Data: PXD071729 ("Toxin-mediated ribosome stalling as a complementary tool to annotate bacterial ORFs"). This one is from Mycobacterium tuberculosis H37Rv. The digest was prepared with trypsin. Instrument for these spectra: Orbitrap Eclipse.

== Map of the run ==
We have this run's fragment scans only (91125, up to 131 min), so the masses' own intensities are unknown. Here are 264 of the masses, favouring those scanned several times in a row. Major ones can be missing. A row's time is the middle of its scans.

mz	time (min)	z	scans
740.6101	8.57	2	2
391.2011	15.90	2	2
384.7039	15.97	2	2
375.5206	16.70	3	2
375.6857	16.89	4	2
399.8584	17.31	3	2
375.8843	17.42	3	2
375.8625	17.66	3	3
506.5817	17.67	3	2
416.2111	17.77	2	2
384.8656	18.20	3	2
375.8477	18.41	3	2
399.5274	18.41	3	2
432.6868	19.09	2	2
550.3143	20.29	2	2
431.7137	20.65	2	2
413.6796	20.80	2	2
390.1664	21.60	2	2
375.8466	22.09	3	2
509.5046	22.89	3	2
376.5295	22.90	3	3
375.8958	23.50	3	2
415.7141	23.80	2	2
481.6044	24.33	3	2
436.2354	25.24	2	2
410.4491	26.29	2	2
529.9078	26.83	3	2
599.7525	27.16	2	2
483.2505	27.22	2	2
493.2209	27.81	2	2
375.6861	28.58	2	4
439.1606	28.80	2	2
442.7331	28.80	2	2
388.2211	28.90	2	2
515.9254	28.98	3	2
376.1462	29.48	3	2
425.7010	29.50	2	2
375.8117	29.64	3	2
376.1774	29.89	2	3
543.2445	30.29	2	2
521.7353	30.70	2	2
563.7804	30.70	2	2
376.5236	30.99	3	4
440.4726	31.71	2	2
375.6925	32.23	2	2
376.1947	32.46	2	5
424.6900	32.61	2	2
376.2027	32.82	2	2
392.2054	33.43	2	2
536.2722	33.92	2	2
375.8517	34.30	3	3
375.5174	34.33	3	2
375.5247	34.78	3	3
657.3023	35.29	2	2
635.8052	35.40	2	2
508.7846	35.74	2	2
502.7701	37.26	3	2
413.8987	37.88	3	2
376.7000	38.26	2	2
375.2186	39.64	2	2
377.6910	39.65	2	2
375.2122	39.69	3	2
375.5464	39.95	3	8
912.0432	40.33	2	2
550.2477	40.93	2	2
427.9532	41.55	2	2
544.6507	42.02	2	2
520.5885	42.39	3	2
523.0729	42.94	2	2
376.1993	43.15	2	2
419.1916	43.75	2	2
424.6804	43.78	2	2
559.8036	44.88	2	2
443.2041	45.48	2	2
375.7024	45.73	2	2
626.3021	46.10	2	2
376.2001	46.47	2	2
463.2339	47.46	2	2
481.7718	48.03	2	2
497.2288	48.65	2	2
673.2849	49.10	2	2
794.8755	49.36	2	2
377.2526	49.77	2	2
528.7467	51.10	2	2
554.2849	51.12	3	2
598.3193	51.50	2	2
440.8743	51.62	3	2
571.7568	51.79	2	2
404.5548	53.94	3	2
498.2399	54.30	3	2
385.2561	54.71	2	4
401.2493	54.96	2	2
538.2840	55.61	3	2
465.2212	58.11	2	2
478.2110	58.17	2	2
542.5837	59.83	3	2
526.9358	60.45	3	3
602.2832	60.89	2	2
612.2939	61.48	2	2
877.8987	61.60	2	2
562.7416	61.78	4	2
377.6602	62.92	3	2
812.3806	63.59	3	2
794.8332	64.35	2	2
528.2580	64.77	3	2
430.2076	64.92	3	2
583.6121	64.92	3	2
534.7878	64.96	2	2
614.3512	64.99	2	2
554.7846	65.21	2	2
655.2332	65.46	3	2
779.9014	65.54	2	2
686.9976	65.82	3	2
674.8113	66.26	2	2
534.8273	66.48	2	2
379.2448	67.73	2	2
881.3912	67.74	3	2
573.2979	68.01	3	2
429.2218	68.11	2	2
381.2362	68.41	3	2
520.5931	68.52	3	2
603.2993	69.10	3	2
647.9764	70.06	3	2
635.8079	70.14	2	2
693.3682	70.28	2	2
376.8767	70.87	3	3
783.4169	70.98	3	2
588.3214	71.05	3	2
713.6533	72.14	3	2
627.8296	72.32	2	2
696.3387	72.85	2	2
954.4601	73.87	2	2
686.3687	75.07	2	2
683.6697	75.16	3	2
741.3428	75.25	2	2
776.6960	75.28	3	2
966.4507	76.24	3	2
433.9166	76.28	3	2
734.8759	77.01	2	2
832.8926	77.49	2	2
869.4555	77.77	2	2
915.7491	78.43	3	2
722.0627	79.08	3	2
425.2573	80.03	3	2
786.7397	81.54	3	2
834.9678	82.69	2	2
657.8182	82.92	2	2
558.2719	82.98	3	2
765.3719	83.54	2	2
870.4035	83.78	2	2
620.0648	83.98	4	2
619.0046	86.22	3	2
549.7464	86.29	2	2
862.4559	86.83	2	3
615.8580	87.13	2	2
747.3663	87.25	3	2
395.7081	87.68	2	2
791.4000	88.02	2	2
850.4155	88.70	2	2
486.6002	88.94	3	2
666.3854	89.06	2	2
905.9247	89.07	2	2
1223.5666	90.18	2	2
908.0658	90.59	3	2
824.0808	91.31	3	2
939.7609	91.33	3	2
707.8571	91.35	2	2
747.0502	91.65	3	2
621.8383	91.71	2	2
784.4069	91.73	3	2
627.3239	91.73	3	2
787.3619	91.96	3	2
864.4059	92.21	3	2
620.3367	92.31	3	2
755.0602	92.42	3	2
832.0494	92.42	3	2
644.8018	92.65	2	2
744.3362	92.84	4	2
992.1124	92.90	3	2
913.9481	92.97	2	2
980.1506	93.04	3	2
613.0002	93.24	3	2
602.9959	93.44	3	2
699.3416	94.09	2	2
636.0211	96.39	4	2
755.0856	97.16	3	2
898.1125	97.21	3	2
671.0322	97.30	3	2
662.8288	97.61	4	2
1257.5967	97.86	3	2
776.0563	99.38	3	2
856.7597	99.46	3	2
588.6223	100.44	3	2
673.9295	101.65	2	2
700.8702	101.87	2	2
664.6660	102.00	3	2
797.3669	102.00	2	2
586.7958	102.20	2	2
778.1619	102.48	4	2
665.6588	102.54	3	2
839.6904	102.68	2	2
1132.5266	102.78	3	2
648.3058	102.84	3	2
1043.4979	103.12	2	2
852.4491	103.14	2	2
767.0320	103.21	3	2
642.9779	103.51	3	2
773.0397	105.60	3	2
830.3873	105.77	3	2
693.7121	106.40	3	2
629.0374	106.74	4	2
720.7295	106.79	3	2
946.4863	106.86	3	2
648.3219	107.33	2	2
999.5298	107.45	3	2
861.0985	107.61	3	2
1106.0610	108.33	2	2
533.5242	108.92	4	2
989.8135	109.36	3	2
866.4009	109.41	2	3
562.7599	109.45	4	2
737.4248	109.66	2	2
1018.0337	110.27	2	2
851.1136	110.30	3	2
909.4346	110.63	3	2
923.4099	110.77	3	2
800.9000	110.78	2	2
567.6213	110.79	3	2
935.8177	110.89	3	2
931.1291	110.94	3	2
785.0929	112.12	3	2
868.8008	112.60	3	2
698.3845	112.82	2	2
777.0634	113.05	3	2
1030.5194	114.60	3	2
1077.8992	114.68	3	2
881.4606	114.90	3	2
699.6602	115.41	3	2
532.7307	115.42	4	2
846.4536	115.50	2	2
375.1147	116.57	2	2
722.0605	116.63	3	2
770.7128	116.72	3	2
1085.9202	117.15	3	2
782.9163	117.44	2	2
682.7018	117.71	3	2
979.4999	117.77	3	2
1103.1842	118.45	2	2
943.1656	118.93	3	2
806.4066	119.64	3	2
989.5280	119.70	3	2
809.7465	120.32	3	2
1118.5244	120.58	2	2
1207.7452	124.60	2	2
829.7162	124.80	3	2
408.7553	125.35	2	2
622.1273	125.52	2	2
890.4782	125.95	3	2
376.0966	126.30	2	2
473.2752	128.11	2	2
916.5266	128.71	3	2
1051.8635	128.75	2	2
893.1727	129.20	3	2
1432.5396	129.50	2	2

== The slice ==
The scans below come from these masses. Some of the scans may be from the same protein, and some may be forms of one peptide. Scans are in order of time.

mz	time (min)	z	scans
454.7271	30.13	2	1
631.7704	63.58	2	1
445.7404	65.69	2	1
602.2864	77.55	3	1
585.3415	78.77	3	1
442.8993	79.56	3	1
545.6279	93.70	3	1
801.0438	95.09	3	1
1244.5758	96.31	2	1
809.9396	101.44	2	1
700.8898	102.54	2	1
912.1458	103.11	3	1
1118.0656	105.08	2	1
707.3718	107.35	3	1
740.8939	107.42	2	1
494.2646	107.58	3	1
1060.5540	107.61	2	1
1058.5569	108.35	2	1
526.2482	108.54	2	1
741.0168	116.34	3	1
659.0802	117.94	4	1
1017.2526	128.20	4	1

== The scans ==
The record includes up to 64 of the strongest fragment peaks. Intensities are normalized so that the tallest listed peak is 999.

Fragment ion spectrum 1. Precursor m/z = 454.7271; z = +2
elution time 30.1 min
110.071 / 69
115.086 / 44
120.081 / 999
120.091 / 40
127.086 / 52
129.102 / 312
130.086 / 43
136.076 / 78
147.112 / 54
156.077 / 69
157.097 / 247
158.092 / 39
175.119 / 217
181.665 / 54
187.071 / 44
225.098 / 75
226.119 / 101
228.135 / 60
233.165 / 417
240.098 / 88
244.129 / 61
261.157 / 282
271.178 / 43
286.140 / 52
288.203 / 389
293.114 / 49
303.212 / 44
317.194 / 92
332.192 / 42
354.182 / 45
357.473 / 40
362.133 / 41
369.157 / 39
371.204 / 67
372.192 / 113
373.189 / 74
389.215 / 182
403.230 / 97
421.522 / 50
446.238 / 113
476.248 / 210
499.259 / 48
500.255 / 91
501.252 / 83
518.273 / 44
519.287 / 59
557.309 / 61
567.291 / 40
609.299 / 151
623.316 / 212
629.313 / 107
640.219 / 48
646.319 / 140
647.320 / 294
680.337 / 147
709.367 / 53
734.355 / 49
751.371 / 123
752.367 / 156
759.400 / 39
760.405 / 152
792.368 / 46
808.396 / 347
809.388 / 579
Proposed peptide: DAFVSDVR
Est. probability: 85%
Competing matches: DAVFSDVR [5%]
Protein: Possible cytochrome C-type biogenesis protein CcdA (ccdA, L7N671)
Fragment matches (best match):
120.081	imm F
158.092	y1-NH3
175.119	y1
187.071	b2
371.204	y3-H2O
372.192	y3-NH3
389.215	y3
476.248	y4
557.309	y5-H2O

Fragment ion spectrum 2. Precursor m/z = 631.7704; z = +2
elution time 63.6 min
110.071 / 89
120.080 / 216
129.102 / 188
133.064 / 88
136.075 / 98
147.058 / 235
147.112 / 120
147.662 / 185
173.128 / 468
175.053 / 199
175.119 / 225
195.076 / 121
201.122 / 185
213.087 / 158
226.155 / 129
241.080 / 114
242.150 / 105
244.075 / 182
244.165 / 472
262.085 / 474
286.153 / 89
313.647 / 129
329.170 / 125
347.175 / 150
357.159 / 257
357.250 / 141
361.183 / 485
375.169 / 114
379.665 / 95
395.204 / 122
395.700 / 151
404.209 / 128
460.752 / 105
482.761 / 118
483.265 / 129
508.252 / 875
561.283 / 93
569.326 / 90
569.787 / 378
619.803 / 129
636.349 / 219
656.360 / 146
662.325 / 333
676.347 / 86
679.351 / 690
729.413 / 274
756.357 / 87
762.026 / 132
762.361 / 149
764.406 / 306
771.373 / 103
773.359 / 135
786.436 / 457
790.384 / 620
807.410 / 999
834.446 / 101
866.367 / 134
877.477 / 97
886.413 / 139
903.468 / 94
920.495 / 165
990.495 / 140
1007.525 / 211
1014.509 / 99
Proposed peptide: unassigned

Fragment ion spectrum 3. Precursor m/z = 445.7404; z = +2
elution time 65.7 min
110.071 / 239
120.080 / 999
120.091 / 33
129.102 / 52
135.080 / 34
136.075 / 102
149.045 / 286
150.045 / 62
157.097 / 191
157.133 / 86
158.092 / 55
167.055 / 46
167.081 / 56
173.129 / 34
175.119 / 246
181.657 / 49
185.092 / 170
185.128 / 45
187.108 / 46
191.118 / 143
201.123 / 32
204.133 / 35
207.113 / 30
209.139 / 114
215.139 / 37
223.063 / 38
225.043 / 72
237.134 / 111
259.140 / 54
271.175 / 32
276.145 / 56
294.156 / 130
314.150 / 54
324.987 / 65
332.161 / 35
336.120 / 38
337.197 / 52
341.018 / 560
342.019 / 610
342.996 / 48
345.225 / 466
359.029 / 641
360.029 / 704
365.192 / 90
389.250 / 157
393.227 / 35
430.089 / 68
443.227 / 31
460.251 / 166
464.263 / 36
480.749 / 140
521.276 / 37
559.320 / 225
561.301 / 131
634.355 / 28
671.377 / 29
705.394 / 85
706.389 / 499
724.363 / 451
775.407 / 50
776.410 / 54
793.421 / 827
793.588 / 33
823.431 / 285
Proposed peptide: PSFVDGLR
Est. probability: 99%
Protein: Polyribonucleotide nucleotidyltransferase (pnp, P9WI57)
Fragment matches:
120.080	imm F
157.097	a2
158.092	y1-NH3
167.081	b2-H2O
175.119	y1
185.092	b2
271.175	y2-NH3
314.150	b3-H2O
332.161	b3
345.225	y3
443.227	y4-NH3
460.251	y4
559.320	y5
706.389	y6
775.407	y7-H2O
793.421	y7

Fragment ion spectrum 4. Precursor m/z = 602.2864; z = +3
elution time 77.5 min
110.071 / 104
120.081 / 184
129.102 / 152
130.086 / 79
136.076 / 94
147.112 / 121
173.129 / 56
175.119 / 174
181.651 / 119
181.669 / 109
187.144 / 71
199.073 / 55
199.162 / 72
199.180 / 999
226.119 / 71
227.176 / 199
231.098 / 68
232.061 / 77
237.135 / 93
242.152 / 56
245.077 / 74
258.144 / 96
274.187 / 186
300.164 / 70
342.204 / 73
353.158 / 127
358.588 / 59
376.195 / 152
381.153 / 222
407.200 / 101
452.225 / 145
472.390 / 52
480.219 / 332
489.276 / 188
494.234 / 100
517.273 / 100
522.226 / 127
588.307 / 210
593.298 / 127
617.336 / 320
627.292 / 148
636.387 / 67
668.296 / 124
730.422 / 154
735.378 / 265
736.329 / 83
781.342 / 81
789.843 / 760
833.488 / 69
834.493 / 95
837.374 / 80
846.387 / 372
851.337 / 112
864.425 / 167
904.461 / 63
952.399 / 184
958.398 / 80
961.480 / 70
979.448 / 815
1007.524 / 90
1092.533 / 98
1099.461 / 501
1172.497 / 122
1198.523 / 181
Proposed peptide: LLGGEHVFTDDVDMEK
Est. probability: 99%
Protein: Probable short-chain type dehydrogenase (Rv1865c, P95150)
Fragment matches:
110.071	imm H
120.081	imm F
129.102	y1-H2O
130.086	y1-NH3
147.112	y1
199.180	a2
227.176	b2
237.135	HV internal
258.144	y2-H2O
381.153	GGEH internal
407.200	y3
522.226	y4
668.296	y11^2
736.329	y6
781.342	y14-NH3^2
789.843	y14^2
837.374	y15-H2O^2
846.387	y15^2
851.337	y7
952.399	y8
1099.461	y9
1198.523	y10

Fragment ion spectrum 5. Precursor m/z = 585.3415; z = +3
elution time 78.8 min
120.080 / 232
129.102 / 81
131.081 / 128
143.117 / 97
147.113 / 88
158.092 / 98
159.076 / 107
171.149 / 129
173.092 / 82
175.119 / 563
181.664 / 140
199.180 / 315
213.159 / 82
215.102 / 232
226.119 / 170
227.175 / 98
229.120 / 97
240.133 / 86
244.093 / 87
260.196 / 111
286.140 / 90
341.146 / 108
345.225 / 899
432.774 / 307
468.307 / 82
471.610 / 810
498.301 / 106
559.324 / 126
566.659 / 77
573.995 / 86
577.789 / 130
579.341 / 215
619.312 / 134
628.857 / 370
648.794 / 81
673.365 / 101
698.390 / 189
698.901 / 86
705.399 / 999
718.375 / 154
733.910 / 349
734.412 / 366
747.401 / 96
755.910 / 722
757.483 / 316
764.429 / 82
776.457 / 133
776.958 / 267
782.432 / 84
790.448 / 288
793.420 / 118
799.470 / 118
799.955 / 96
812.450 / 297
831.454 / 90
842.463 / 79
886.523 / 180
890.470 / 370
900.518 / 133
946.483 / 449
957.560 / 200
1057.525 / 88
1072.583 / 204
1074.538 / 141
Against scan 3, this peptide measures about 863.54 Da heavier. Recurring here: that scan's y1, y3, y5 and y7.
Proposed peptide: LIDRPLRPSFVDGLR
Est. probability: 99%
Protein: Polyribonucleotide nucleotidyltransferase (pnp, P9WI57)
Fragment matches:
120.080	imm F
158.092	y1-NH3
175.119	y1
199.180	a2
215.102	VD internal
227.175	b2
229.120	ID internal
286.140	DGL internal
345.225	y3
432.774	b7^2
471.610	y12^3
498.301	b4
559.324	y5
579.341	parent-H2O^3
628.857	y11^2
698.390	y12-NH3^2
705.399	b12^2
733.910	b13^2
734.412	b13^2 isotope
755.910	y13-NH3^2
764.429	y13^2
790.448	b14^2
793.420	y7
812.450	y14-NH3^2
890.470	y8

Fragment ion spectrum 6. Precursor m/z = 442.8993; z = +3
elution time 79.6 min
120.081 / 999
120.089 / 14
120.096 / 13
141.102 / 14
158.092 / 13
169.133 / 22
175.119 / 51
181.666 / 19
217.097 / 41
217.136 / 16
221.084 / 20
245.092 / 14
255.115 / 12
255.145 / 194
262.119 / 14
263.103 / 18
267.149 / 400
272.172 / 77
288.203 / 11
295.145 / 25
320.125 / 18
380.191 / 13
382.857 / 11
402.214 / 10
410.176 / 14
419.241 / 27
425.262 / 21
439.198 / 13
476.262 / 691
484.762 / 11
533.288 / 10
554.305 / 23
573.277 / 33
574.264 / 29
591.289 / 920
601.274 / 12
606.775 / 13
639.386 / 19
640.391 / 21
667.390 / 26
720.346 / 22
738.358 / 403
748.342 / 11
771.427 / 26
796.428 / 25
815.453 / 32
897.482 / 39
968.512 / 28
Proposed peptide: FNPATEIEHLR
Est. probability: 99%
Protein: Putative cytochrome P450 141 (cyp141, P9WPL7)
Fragment matches:
120.081	imm F
158.092	y1-NH3
175.119	y1
245.092	b2-NH3
262.119	b2
288.203	y2
380.191	IEH internal
425.262	y3
484.762	y8^2
533.288	y9^2
554.305	y4
667.390	y5
796.428	y6
897.482	y7
968.512	y8
Likely co-fragmented peptide: FFDGFPR, charge 2, m/z 443.22; its peaks: y2 272.172, b2 295.145, y3 419.241, y4 476.262, y5 591.289, y6 738.358

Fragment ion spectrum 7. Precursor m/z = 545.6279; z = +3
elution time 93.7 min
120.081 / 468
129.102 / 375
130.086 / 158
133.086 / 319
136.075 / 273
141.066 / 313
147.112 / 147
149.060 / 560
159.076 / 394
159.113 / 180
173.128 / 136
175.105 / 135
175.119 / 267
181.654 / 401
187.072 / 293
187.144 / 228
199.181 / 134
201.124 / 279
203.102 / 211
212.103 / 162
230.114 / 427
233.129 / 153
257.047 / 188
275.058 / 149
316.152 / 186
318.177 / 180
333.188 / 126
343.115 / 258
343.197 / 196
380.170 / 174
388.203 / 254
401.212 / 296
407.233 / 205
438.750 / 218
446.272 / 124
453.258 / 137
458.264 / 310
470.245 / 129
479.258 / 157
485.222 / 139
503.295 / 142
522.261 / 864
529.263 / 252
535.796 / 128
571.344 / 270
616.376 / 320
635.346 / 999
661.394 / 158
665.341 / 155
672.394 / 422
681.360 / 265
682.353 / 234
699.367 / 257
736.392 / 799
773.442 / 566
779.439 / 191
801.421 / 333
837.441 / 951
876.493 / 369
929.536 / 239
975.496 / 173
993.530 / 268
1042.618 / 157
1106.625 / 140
Proposed peptide: GETQILGVTTLDM[Oxidation]IK
Est. probability: 99%
Protein: Polyribonucleotide nucleotidyltransferase (pnp, P9WI57)
Fragment matches:
129.102	y1-H2O
130.086	y1-NH3
147.112	y1
159.076	a2
187.072	b2
318.177	y5^2
343.197	TQI internal
407.233	y3
458.264	y4-CH4SO
522.261	y4
529.263	b5
571.344	y5-CH4SO
635.346	y5
672.394	y6-CH4SO
681.360	b7-H2O
699.367	b7
736.392	y6
773.442	y7-CH4SO
837.441	y7
929.536	y9-CH4SO
993.530	y9
1042.618	y10-CH4SO
1106.625	y10

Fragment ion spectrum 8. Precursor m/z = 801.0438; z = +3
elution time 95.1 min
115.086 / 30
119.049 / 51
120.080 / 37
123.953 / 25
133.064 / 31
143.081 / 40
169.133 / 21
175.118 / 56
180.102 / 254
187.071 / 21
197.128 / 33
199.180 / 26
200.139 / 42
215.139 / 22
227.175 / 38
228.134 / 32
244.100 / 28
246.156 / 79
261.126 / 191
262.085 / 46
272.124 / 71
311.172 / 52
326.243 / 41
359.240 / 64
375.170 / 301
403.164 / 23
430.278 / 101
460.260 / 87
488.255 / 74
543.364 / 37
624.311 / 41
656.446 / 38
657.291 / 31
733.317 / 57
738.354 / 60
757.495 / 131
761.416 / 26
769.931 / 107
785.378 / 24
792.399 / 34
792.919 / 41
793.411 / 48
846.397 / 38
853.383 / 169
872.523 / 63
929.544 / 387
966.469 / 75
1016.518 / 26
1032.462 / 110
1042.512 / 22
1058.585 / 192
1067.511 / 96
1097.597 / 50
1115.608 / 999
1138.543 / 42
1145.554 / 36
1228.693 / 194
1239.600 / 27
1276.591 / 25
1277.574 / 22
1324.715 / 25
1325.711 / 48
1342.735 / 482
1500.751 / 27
Proposed peptide: AAEIDEGVFETTATIDNGSFGTR
Est. probability: 90%
Protein: Polyribonucleotide nucleotidyltransferase (pnp, P9WI57)
Fragment matches:
115.086	a2
120.080	imm F
143.081	b2
175.118	y1
272.124	b3
624.311	y6
738.354	y7
785.378	b8
853.383	y8
966.469	y9
1067.511	y10
1138.543	y11
1239.600	y12

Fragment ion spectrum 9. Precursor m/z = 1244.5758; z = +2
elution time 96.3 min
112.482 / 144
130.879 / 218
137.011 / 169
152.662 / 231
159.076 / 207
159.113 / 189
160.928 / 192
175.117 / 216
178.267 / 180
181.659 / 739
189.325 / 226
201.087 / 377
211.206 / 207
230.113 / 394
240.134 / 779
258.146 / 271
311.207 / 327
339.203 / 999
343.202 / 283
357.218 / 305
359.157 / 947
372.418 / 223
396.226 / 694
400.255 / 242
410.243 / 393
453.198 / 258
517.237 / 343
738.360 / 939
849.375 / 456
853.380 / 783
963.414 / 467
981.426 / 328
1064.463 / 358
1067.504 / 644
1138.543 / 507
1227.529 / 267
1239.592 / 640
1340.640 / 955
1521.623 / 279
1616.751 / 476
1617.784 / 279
Relative to scan 8, the neutral mass is about 87.03 Da heavier. Recurring here: scan 8's y1, y7, y8, y10, y11 and y12. Moved by the same mass: that scan's b2 to 230.113 (b3 here), b3 to 359.157 (b4 here).
Proposed peptide: SAAEIDEGVFETTATIDNGSFGTR
Est. probability: 90%
Protein: Polyribonucleotide nucleotidyltransferase (pnp, P9WI57)
Fragment matches:
159.076	b2
175.117	y1
201.087	AE internal
230.113	b3
359.157	b4
738.360	y7
853.380	y8
1067.504	y10
1138.543	y11
1239.592	y12
1340.640	y13
1616.751	y15
1617.784	b16-H2O

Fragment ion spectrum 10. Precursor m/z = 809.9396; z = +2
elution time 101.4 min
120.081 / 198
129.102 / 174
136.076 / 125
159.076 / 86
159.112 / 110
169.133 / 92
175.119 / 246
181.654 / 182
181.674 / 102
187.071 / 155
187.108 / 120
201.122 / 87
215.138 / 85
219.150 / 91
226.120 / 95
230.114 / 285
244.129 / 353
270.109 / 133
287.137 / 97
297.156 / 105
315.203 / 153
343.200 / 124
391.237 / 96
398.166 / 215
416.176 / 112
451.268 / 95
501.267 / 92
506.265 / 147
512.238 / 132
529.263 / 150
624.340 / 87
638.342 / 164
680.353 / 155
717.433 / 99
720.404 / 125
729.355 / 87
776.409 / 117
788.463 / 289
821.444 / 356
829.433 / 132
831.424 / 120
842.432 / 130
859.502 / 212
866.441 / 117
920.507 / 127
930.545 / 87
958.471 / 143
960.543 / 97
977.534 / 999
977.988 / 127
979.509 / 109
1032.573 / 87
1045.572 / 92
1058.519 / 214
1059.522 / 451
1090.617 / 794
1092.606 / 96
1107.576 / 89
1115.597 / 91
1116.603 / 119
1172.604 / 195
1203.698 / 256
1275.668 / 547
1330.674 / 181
Against scan 7, the neutral mass is about 16.00 Da lighter. Recurring here: scan 7's b2 and b5. Moved by the same mass: scan 7's y3 to 391.237, y4 to 506.265, y6 to 720.404, y7 to 821.444, y9 to 977.534.
Proposed peptide: GETQILGVTTLDMIK
Est. probability: 99%
Protein: Polyribonucleotide nucleotidyltransferase (pnp, P9WI57)
Fragment matches:
129.102	y1-H2O
159.076	a2
187.071	b2
270.109	b3-H2O
343.200	TQI internal
391.237	y3
398.166	b4-H2O
416.176	b4
501.267	a5
506.265	y4
512.238	b5-NH3
529.263	b5
624.340	b6-H2O
720.404	y6
821.444	y7
920.507	y8
977.534	y9
1090.617	y10
1203.698	y11

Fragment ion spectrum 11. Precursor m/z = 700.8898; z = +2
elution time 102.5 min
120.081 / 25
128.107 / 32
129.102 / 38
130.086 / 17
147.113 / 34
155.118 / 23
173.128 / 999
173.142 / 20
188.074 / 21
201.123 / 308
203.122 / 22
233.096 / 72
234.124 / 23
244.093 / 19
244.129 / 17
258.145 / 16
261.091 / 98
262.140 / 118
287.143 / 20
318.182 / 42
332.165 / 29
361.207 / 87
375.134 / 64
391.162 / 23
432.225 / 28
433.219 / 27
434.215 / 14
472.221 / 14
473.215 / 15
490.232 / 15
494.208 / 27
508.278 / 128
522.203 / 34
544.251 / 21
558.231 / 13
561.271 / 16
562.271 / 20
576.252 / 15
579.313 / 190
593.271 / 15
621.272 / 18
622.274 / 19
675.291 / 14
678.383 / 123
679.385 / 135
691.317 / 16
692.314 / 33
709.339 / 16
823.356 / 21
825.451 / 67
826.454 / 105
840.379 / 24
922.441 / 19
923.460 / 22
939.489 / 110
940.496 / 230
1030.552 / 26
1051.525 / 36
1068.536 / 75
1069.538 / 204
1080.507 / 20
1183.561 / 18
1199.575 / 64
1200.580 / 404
Proposed peptide: SIGLSEAVNELIR
Est. probability: 90%
Protein: Ribbon-helix-helix protein CopG domain-containing protein (Rv2132, O06243)
Fragment matches:
173.128	a2
201.123	b2
258.145	b3
1030.552	y9
Likely co-fragmented peptide: TVMENFVAFVDK, charge 2, m/z 700.35; its peaks: y1 147.113, y2 262.140, b3 332.165, y3 361.207, y4 508.278, y5 579.313, y6 678.383, y7 825.451, y8 939.489, y9 1068.536, y10 1199.575

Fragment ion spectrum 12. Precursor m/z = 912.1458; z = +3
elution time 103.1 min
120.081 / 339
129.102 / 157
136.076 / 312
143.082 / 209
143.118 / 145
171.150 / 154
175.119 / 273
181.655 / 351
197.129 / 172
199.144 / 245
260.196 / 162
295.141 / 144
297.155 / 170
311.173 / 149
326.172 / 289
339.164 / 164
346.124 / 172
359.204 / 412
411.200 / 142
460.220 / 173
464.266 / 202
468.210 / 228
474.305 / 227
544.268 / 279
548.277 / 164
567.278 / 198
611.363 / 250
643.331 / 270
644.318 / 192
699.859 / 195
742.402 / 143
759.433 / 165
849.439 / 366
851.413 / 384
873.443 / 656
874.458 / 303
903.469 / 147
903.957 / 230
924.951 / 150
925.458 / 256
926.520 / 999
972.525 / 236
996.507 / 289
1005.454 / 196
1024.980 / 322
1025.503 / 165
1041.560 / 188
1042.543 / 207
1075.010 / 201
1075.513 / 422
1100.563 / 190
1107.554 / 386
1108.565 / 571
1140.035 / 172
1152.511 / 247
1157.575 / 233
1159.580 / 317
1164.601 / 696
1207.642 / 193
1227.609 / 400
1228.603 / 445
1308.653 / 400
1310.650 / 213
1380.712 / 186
Proposed peptide: VVTEDVVIAGTALSAGSPAFTSITSANR
Est. probability: 90%
Protein: Putative cytochrome P450 141 (cyp141, P9WPL7)
Fragment matches:
120.081	imm F
171.150	a2
175.119	y1
199.144	b2
346.124	TED internal
544.268	b5
548.277	y5
643.331	b6
742.402	b7
849.439	y8
926.520	b9
996.507	y9
1164.601	y11
1308.653	y13

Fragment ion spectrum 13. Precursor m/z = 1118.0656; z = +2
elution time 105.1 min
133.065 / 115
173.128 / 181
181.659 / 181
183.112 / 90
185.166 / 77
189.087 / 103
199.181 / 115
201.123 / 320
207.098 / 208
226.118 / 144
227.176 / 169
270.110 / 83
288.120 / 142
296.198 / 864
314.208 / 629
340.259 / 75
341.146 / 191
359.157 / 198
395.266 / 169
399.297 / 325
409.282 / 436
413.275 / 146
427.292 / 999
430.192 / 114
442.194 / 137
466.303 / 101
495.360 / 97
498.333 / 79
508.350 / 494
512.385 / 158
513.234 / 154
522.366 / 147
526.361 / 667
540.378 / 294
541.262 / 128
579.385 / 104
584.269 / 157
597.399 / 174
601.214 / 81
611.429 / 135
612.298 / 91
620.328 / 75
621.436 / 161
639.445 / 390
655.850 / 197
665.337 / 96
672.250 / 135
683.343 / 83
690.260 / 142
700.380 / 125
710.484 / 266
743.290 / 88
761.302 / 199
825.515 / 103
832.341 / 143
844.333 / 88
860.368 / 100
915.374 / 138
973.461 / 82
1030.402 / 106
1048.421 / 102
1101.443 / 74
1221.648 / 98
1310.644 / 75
Proposed peptide: ISLILVADEDSTAAATDAATVTS
Est. probability: 90%
Protein: Polyribonucleotide nucleotidyltransferase (pnp, P9WI57)
Fragment matches:
173.128	a2
183.112	b2-H2O
189.087	y2-H2O
199.181	LI-CO internal
201.123	b2
207.098	y2
227.176	LI internal
270.110	ATD-H2O internal
288.120	ATD internal
296.198	b3-H2O
314.208	b3
340.259	LIL internal
359.157	AATD internal
399.297	a4
409.282	b4-H2O
427.292	b4
512.385	a5
522.366	b5-H2O
540.378	b5
621.436	b6-H2O
639.445	b6
710.484	b7
825.515	b8

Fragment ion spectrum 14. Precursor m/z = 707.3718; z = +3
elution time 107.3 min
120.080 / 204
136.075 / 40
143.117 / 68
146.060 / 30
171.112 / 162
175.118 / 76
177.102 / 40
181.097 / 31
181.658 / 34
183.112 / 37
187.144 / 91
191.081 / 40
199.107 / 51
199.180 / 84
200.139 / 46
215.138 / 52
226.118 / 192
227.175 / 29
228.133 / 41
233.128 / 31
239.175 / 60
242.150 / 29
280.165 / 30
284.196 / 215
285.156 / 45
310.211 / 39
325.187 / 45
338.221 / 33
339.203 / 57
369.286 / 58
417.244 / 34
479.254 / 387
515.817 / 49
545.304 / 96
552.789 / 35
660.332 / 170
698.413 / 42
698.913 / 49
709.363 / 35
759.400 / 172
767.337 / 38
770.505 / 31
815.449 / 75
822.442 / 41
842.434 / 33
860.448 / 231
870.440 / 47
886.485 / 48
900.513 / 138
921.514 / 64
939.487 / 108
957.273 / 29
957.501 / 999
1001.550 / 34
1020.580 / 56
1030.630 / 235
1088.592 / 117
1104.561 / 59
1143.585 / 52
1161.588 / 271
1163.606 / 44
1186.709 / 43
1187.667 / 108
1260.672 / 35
Proposed peptide: VALIDGTW[Trp->Kynurenin]VGFPTVDQIER
Est. probability: 80%
Competing matches: another sequence or form [20%]
Protein: Polyribonucleotide nucleotidyltransferase (pnp, P9WI57), if the peptide is right
Fragment matches:
120.080	imm F
143.117	a2
171.112	b2
175.118	y1
181.097	PT-H2O internal
199.107	PT internal
199.180	LI-CO internal
227.175	LI internal
242.150	QI internal
284.196	b3
417.244	y3
479.254	y8^2
545.304	y4
552.789	y9^2
660.332	y5
759.400	y6
842.434	b8-H2O
860.448	b8
939.487	y8-H2O
957.501	y8
1104.561	y9
1143.585	y10-H2O
1161.588	y10
1163.606	b11
1260.672	b12

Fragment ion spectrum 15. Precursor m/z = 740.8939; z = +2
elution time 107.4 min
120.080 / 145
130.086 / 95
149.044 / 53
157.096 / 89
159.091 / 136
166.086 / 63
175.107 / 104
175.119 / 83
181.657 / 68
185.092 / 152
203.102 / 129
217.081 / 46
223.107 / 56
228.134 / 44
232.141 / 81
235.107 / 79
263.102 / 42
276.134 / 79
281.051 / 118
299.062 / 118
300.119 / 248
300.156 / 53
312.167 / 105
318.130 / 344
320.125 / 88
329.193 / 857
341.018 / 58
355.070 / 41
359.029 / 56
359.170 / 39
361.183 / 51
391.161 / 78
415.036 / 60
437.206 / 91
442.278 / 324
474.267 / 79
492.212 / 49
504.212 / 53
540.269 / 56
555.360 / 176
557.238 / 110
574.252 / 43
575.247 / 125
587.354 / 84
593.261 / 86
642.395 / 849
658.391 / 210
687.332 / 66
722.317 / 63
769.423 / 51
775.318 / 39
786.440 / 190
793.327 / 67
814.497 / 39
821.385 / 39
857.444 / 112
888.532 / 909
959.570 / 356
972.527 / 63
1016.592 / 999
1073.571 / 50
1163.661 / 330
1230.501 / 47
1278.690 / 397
Proposed peptide: TTDFGAFVSLLPGR
Est. probability: 99%
Protein: Polyribonucleotide nucleotidyltransferase (pnp, P9WI57)
Fragment matches:
120.080	imm F
175.107	a2
175.119	y1
185.092	b2-H2O
203.102	b2
217.081	TD internal
232.141	y2
235.107	DF-CO internal
263.102	DF internal
276.134	FGA internal
300.119	b3-H2O
312.167	y3-NH3
318.130	b3
320.125	DFG internal
329.193	y3
391.161	DFGA internal
442.278	y4
504.212	b5-H2O
555.360	y5
575.247	b6-H2O
593.261	b6
642.395	y6
722.317	b7-H2O
821.385	b8-H2O
888.532	y8
959.570	y9
1016.592	y10
1163.661	y11
1278.690	y12

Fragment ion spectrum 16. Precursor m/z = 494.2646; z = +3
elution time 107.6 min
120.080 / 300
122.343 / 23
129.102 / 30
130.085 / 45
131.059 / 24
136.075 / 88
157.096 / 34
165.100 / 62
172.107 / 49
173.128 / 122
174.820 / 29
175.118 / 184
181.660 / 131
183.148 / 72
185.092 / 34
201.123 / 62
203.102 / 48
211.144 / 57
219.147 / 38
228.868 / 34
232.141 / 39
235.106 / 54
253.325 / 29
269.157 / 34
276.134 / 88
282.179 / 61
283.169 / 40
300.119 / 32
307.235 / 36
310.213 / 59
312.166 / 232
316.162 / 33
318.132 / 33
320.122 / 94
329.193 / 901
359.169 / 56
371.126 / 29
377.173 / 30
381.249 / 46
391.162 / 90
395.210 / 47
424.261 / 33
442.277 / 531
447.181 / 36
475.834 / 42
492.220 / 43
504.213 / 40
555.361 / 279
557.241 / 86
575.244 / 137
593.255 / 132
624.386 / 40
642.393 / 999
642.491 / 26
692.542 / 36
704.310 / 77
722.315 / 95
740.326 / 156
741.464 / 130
Same neutral mass as scan 15, at another charge and at about the same time. The peaks in common include that scan's b3, b6, y1, y2, y3, y4, y5 and y6.
Proposed peptide: TTDFGAFVSLLPGR
Est. probability: 99%
Protein: Polyribonucleotide nucleotidyltransferase (pnp, P9WI57)
Fragment matches:
120.080	imm F
165.100	y3^2
173.128	SL-CO internal
175.118	y1
183.148	LP-CO internal
185.092	b2-H2O
201.123	SL internal
203.102	b2
211.144	LP internal
232.141	y2
276.134	FGA internal
300.119	b3-H2O
312.166	y3-NH3
318.132	b3
320.122	DFG internal
329.193	y3
381.249	LLPG internal
391.162	DFGA internal
442.277	y4
504.213	b5-H2O
555.361	y5
575.244	b6-H2O
593.255	b6
624.386	y6-H2O
642.393	y6
722.315	b7-H2O
740.326	b7
741.464	y7

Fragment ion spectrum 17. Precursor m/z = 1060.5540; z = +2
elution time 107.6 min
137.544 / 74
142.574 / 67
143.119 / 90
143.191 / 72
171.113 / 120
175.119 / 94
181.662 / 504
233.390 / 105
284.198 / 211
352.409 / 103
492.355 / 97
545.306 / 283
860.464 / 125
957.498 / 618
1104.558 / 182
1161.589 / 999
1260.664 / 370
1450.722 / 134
Proposed peptide: VALIDGTW[Trp->Kynurenin]VGFPTVDQIER
Est. probability: 90%
Protein: Polyribonucleotide nucleotidyltransferase (pnp, P9WI57)
Fragment matches:
143.119	a2
171.113	b2
175.119	y1
284.198	b3
545.306	y4
860.464	b8
957.498	y8
1104.558	y9
1161.589	y10
1260.664	b12
1450.722	y12

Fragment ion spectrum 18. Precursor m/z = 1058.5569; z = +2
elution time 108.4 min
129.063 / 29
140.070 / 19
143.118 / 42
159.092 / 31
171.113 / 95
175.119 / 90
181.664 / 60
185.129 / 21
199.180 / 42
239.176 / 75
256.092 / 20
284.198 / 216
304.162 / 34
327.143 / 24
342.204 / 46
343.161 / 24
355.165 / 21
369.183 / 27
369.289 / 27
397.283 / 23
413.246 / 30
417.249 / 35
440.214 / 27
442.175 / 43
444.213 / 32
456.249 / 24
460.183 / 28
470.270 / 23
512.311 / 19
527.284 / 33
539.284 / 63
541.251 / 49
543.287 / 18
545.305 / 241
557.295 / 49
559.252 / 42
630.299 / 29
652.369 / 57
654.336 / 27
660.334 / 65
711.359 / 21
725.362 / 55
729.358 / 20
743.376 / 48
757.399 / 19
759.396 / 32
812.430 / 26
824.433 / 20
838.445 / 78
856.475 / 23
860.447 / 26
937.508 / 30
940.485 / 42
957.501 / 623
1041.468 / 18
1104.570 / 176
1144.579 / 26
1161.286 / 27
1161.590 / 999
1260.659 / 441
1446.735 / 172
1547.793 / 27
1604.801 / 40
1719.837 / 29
Compared with scan 17, this peptide measures about 3.99 Da lighter. Shared peaks include scan 17's b2, b3, y1, y4, y8, y9 and y10. Moved by the same mass: scan 17's y12 to 1446.735.
Proposed peptide: VALIDGTWVGFPTVDQIER
Est. probability: 99%
Protein: Polyribonucleotide nucleotidyltransferase (pnp, P9WI57)
Fragment matches:
143.118	a2
159.092	imm W
171.113	b2
175.119	y1
185.129	AL internal
284.198	b3
304.162	y2
342.204	LID internal
343.161	VDQ internal
369.289	a4
397.283	b4
417.249	y3
456.249	VDQI internal
460.183	DGTW internal
512.311	b5
545.305	y4
652.369	b7-H2O
660.334	y5
759.396	y6
838.445	b8-H2O
860.447	y7
937.508	b9-H2O
957.501	y8
1104.570	y9
1161.590	y10
1260.659	y11
1446.735	y12
1547.793	y13
1604.801	y14
1719.837	y15

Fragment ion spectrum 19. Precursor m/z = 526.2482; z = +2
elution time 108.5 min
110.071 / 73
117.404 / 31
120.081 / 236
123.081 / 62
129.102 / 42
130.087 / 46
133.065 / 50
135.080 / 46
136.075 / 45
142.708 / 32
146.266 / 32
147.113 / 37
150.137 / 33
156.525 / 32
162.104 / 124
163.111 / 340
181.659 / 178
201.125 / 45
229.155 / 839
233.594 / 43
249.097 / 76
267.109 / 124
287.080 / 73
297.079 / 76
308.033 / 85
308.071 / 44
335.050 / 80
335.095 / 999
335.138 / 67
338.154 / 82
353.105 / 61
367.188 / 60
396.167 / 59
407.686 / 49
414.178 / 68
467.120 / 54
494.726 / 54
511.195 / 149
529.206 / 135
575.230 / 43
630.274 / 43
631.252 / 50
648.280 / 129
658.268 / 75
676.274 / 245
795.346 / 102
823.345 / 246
Proposed peptide: EHFDFFPL
Est. probability: 98%
Protein: Polyribonucleotide nucleotidyltransferase (pnp, P9WI57)
Fragment matches:
110.071	imm H
120.081	imm F
229.155	y2
249.097	b2-H2O
267.109	b2
396.167	b3-H2O
414.178	b3
511.195	b4-H2O
529.206	b4
648.280	a5
658.268	b5-H2O
676.274	b5
795.346	a6
823.345	b6

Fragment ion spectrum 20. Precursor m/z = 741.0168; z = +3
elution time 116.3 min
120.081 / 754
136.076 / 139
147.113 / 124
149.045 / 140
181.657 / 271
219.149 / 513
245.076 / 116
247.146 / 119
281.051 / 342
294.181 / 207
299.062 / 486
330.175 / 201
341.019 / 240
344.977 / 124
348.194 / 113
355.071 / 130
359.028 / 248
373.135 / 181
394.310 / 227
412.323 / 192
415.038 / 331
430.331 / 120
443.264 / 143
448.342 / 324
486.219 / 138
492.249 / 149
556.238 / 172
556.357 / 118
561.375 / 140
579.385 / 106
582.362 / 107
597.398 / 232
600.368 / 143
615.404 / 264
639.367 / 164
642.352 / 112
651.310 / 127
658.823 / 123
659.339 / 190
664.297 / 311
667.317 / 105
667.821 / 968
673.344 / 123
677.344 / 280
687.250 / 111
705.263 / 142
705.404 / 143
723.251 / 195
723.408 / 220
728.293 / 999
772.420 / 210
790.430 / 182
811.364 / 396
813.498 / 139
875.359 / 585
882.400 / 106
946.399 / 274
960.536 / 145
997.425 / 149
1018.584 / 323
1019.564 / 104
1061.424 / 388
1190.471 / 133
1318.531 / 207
Proposed peptide: FVTLTDILGAEDAFGDM[Oxidation]DFK
Est. probability: 99%
Protein: Polyribonucleotide nucleotidyltransferase (pnp, P9WI57)
Fragment matches:
120.081	imm F
147.113	y1
219.149	a2
247.146	b2
294.181	y2
330.175	b3-H2O
348.194	b3
373.135	GAED internal
443.264	b4-H2O
492.249	y4-CH4SO
556.238	y4
659.339	b6-H2O
664.297	y6-CH4SO
677.344	b6
728.293	y6
772.420	b7-H2O
790.430	b7
811.364	y7-CH4SO
875.359	y7
882.400	y8-CH4SO
946.399	y8
960.536	b9
997.425	y9-CH4SO
1061.424	y9
1190.471	y10
1318.531	y12

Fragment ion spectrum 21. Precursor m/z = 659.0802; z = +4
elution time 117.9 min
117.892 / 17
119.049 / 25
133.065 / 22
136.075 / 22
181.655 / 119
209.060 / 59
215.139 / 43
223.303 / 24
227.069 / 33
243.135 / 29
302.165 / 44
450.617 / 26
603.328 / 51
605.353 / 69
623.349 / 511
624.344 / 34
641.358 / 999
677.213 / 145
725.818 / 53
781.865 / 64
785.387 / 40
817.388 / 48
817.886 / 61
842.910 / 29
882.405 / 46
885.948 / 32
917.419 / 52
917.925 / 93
Proposed peptide: LTILEVMAEAIDRPDEM[Oxidation]SPYAPR
Est. probability: 60%
Competing matches: another sequence or form [40%]
Protein: Polyribonucleotide nucleotidyltransferase (pnp, P9WI57), if the peptide is right
Fragment matches:
136.075	imm Y
215.139	b2
302.165	y5^2
603.328	y5
781.865	y13^2
785.387	y14-CH4SO^2
817.388	y14^2
817.886	y14^2 isotope
917.419	y16^2
917.925	y16^2 isotope

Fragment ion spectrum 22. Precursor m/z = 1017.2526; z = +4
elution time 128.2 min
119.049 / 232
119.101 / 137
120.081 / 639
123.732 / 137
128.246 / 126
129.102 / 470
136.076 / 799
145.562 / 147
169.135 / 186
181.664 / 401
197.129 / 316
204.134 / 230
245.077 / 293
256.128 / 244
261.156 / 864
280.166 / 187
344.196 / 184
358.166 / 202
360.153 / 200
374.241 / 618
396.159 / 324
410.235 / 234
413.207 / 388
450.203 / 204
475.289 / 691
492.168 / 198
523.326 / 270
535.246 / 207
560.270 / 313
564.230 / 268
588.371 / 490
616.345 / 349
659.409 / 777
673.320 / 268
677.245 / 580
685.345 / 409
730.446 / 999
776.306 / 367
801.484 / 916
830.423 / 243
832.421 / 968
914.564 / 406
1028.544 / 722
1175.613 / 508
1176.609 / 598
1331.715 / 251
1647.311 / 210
Proposed peptide: SGKPTVDFPVFPDYGEDVYYSVSSVATDELAAALTIGGK
Est. probability: 90%
Protein: Polyribonucleotide nucleotidyltransferase (pnp, P9WI57)
Fragment matches:
120.081	imm F
129.102	y1-H2O
136.076	imm Y
169.135	PV-CO internal
197.129	PV internal
204.134	y2
245.077	ED internal
256.128	b3-NH3
261.156	y3
344.196	FPV internal
360.153	DFP internal
374.241	y4
413.207	PTVD internal
475.289	y5
560.270	PTVDF internal
588.371	y6
659.409	y7
677.245	PDYGED internal
685.345	b7
730.446	y8
801.484	y9
832.421	b8
914.564	y10
1028.544	b10
1175.613	b11
1176.609	b11 isotope

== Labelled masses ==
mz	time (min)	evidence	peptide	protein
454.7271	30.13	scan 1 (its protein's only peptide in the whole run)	DAFVSDVR	ccdA (rests on one peptide)
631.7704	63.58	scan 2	not assigned	-
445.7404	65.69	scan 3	PSFVDGLR	pnp
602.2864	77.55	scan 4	LLGGEHVFTDDVDMEK	Probable short-chain type dehydrogenase (P95150)
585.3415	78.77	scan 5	LIDRPLRPSFVDGLR	pnp
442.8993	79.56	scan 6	FNPATEIEHLR	cyp141
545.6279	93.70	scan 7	GETQILGVTTLDM[Oxidation]IK	pnp
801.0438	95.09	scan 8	AAEIDEGVFETTATIDNGSFGTR	pnp
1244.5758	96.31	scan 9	SAAEIDEGVFETTATIDNGSFGTR	pnp
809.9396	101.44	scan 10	GETQILGVTTLDMIK	pnp
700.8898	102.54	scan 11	SIGLSEAVNELIR	Ribbon-helix-helix protein CopG domain-containing protein (O06243)
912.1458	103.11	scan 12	VVTEDVVIAGTALSAGSPAFTSITSANR	cyp141
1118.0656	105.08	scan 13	ISLILVADEDSTAAATDAATVTS	pnp
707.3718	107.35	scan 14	VALIDGTW[Trp->Kynurenin]VGFPTVDQIER (uncertain)	pnp, if the peptide is right
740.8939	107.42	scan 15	TTDFGAFVSLLPGR	pnp
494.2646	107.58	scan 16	TTDFGAFVSLLPGR	pnp
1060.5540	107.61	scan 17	VALIDGTW[Trp->Kynurenin]VGFPTVDQIER	pnp
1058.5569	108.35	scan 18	VALIDGTWVGFPTVDQIER	pnp
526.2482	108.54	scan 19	EHFDFFPL	pnp
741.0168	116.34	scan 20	FVTLTDILGAEDAFGDM[Oxidation]DFK	pnp
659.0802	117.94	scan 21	LTILEVMAEAIDRPDEM[Oxidation]SPYAPR (uncertain)	pnp, if the peptide is right
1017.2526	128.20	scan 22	SGKPTVDFPVFPDYGEDVYYSVSSVATDELAAALTIGGK	pnp

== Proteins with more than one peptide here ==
- Scans 3, 5, 7, 8, 9, 10, 13, 15, 16, 17, 18, 19, 20 and 22: 11 peptides of Polyribonucleotide nucleotidyltransferase (pnp, P9WI57). These scans cover residues 2-25, 64-71, 106-120, 166-184, 257-295, 377-391, 518-537, 676-689 and 730-752 of its 752 residues. Scans 14 and 21 may belong here too.
- Scans 6 and 12: 2 peptides of Putative cytochrome P450 141 (cyp141, P9WPL7). These scans cover residues 278-316 of its 400 residues.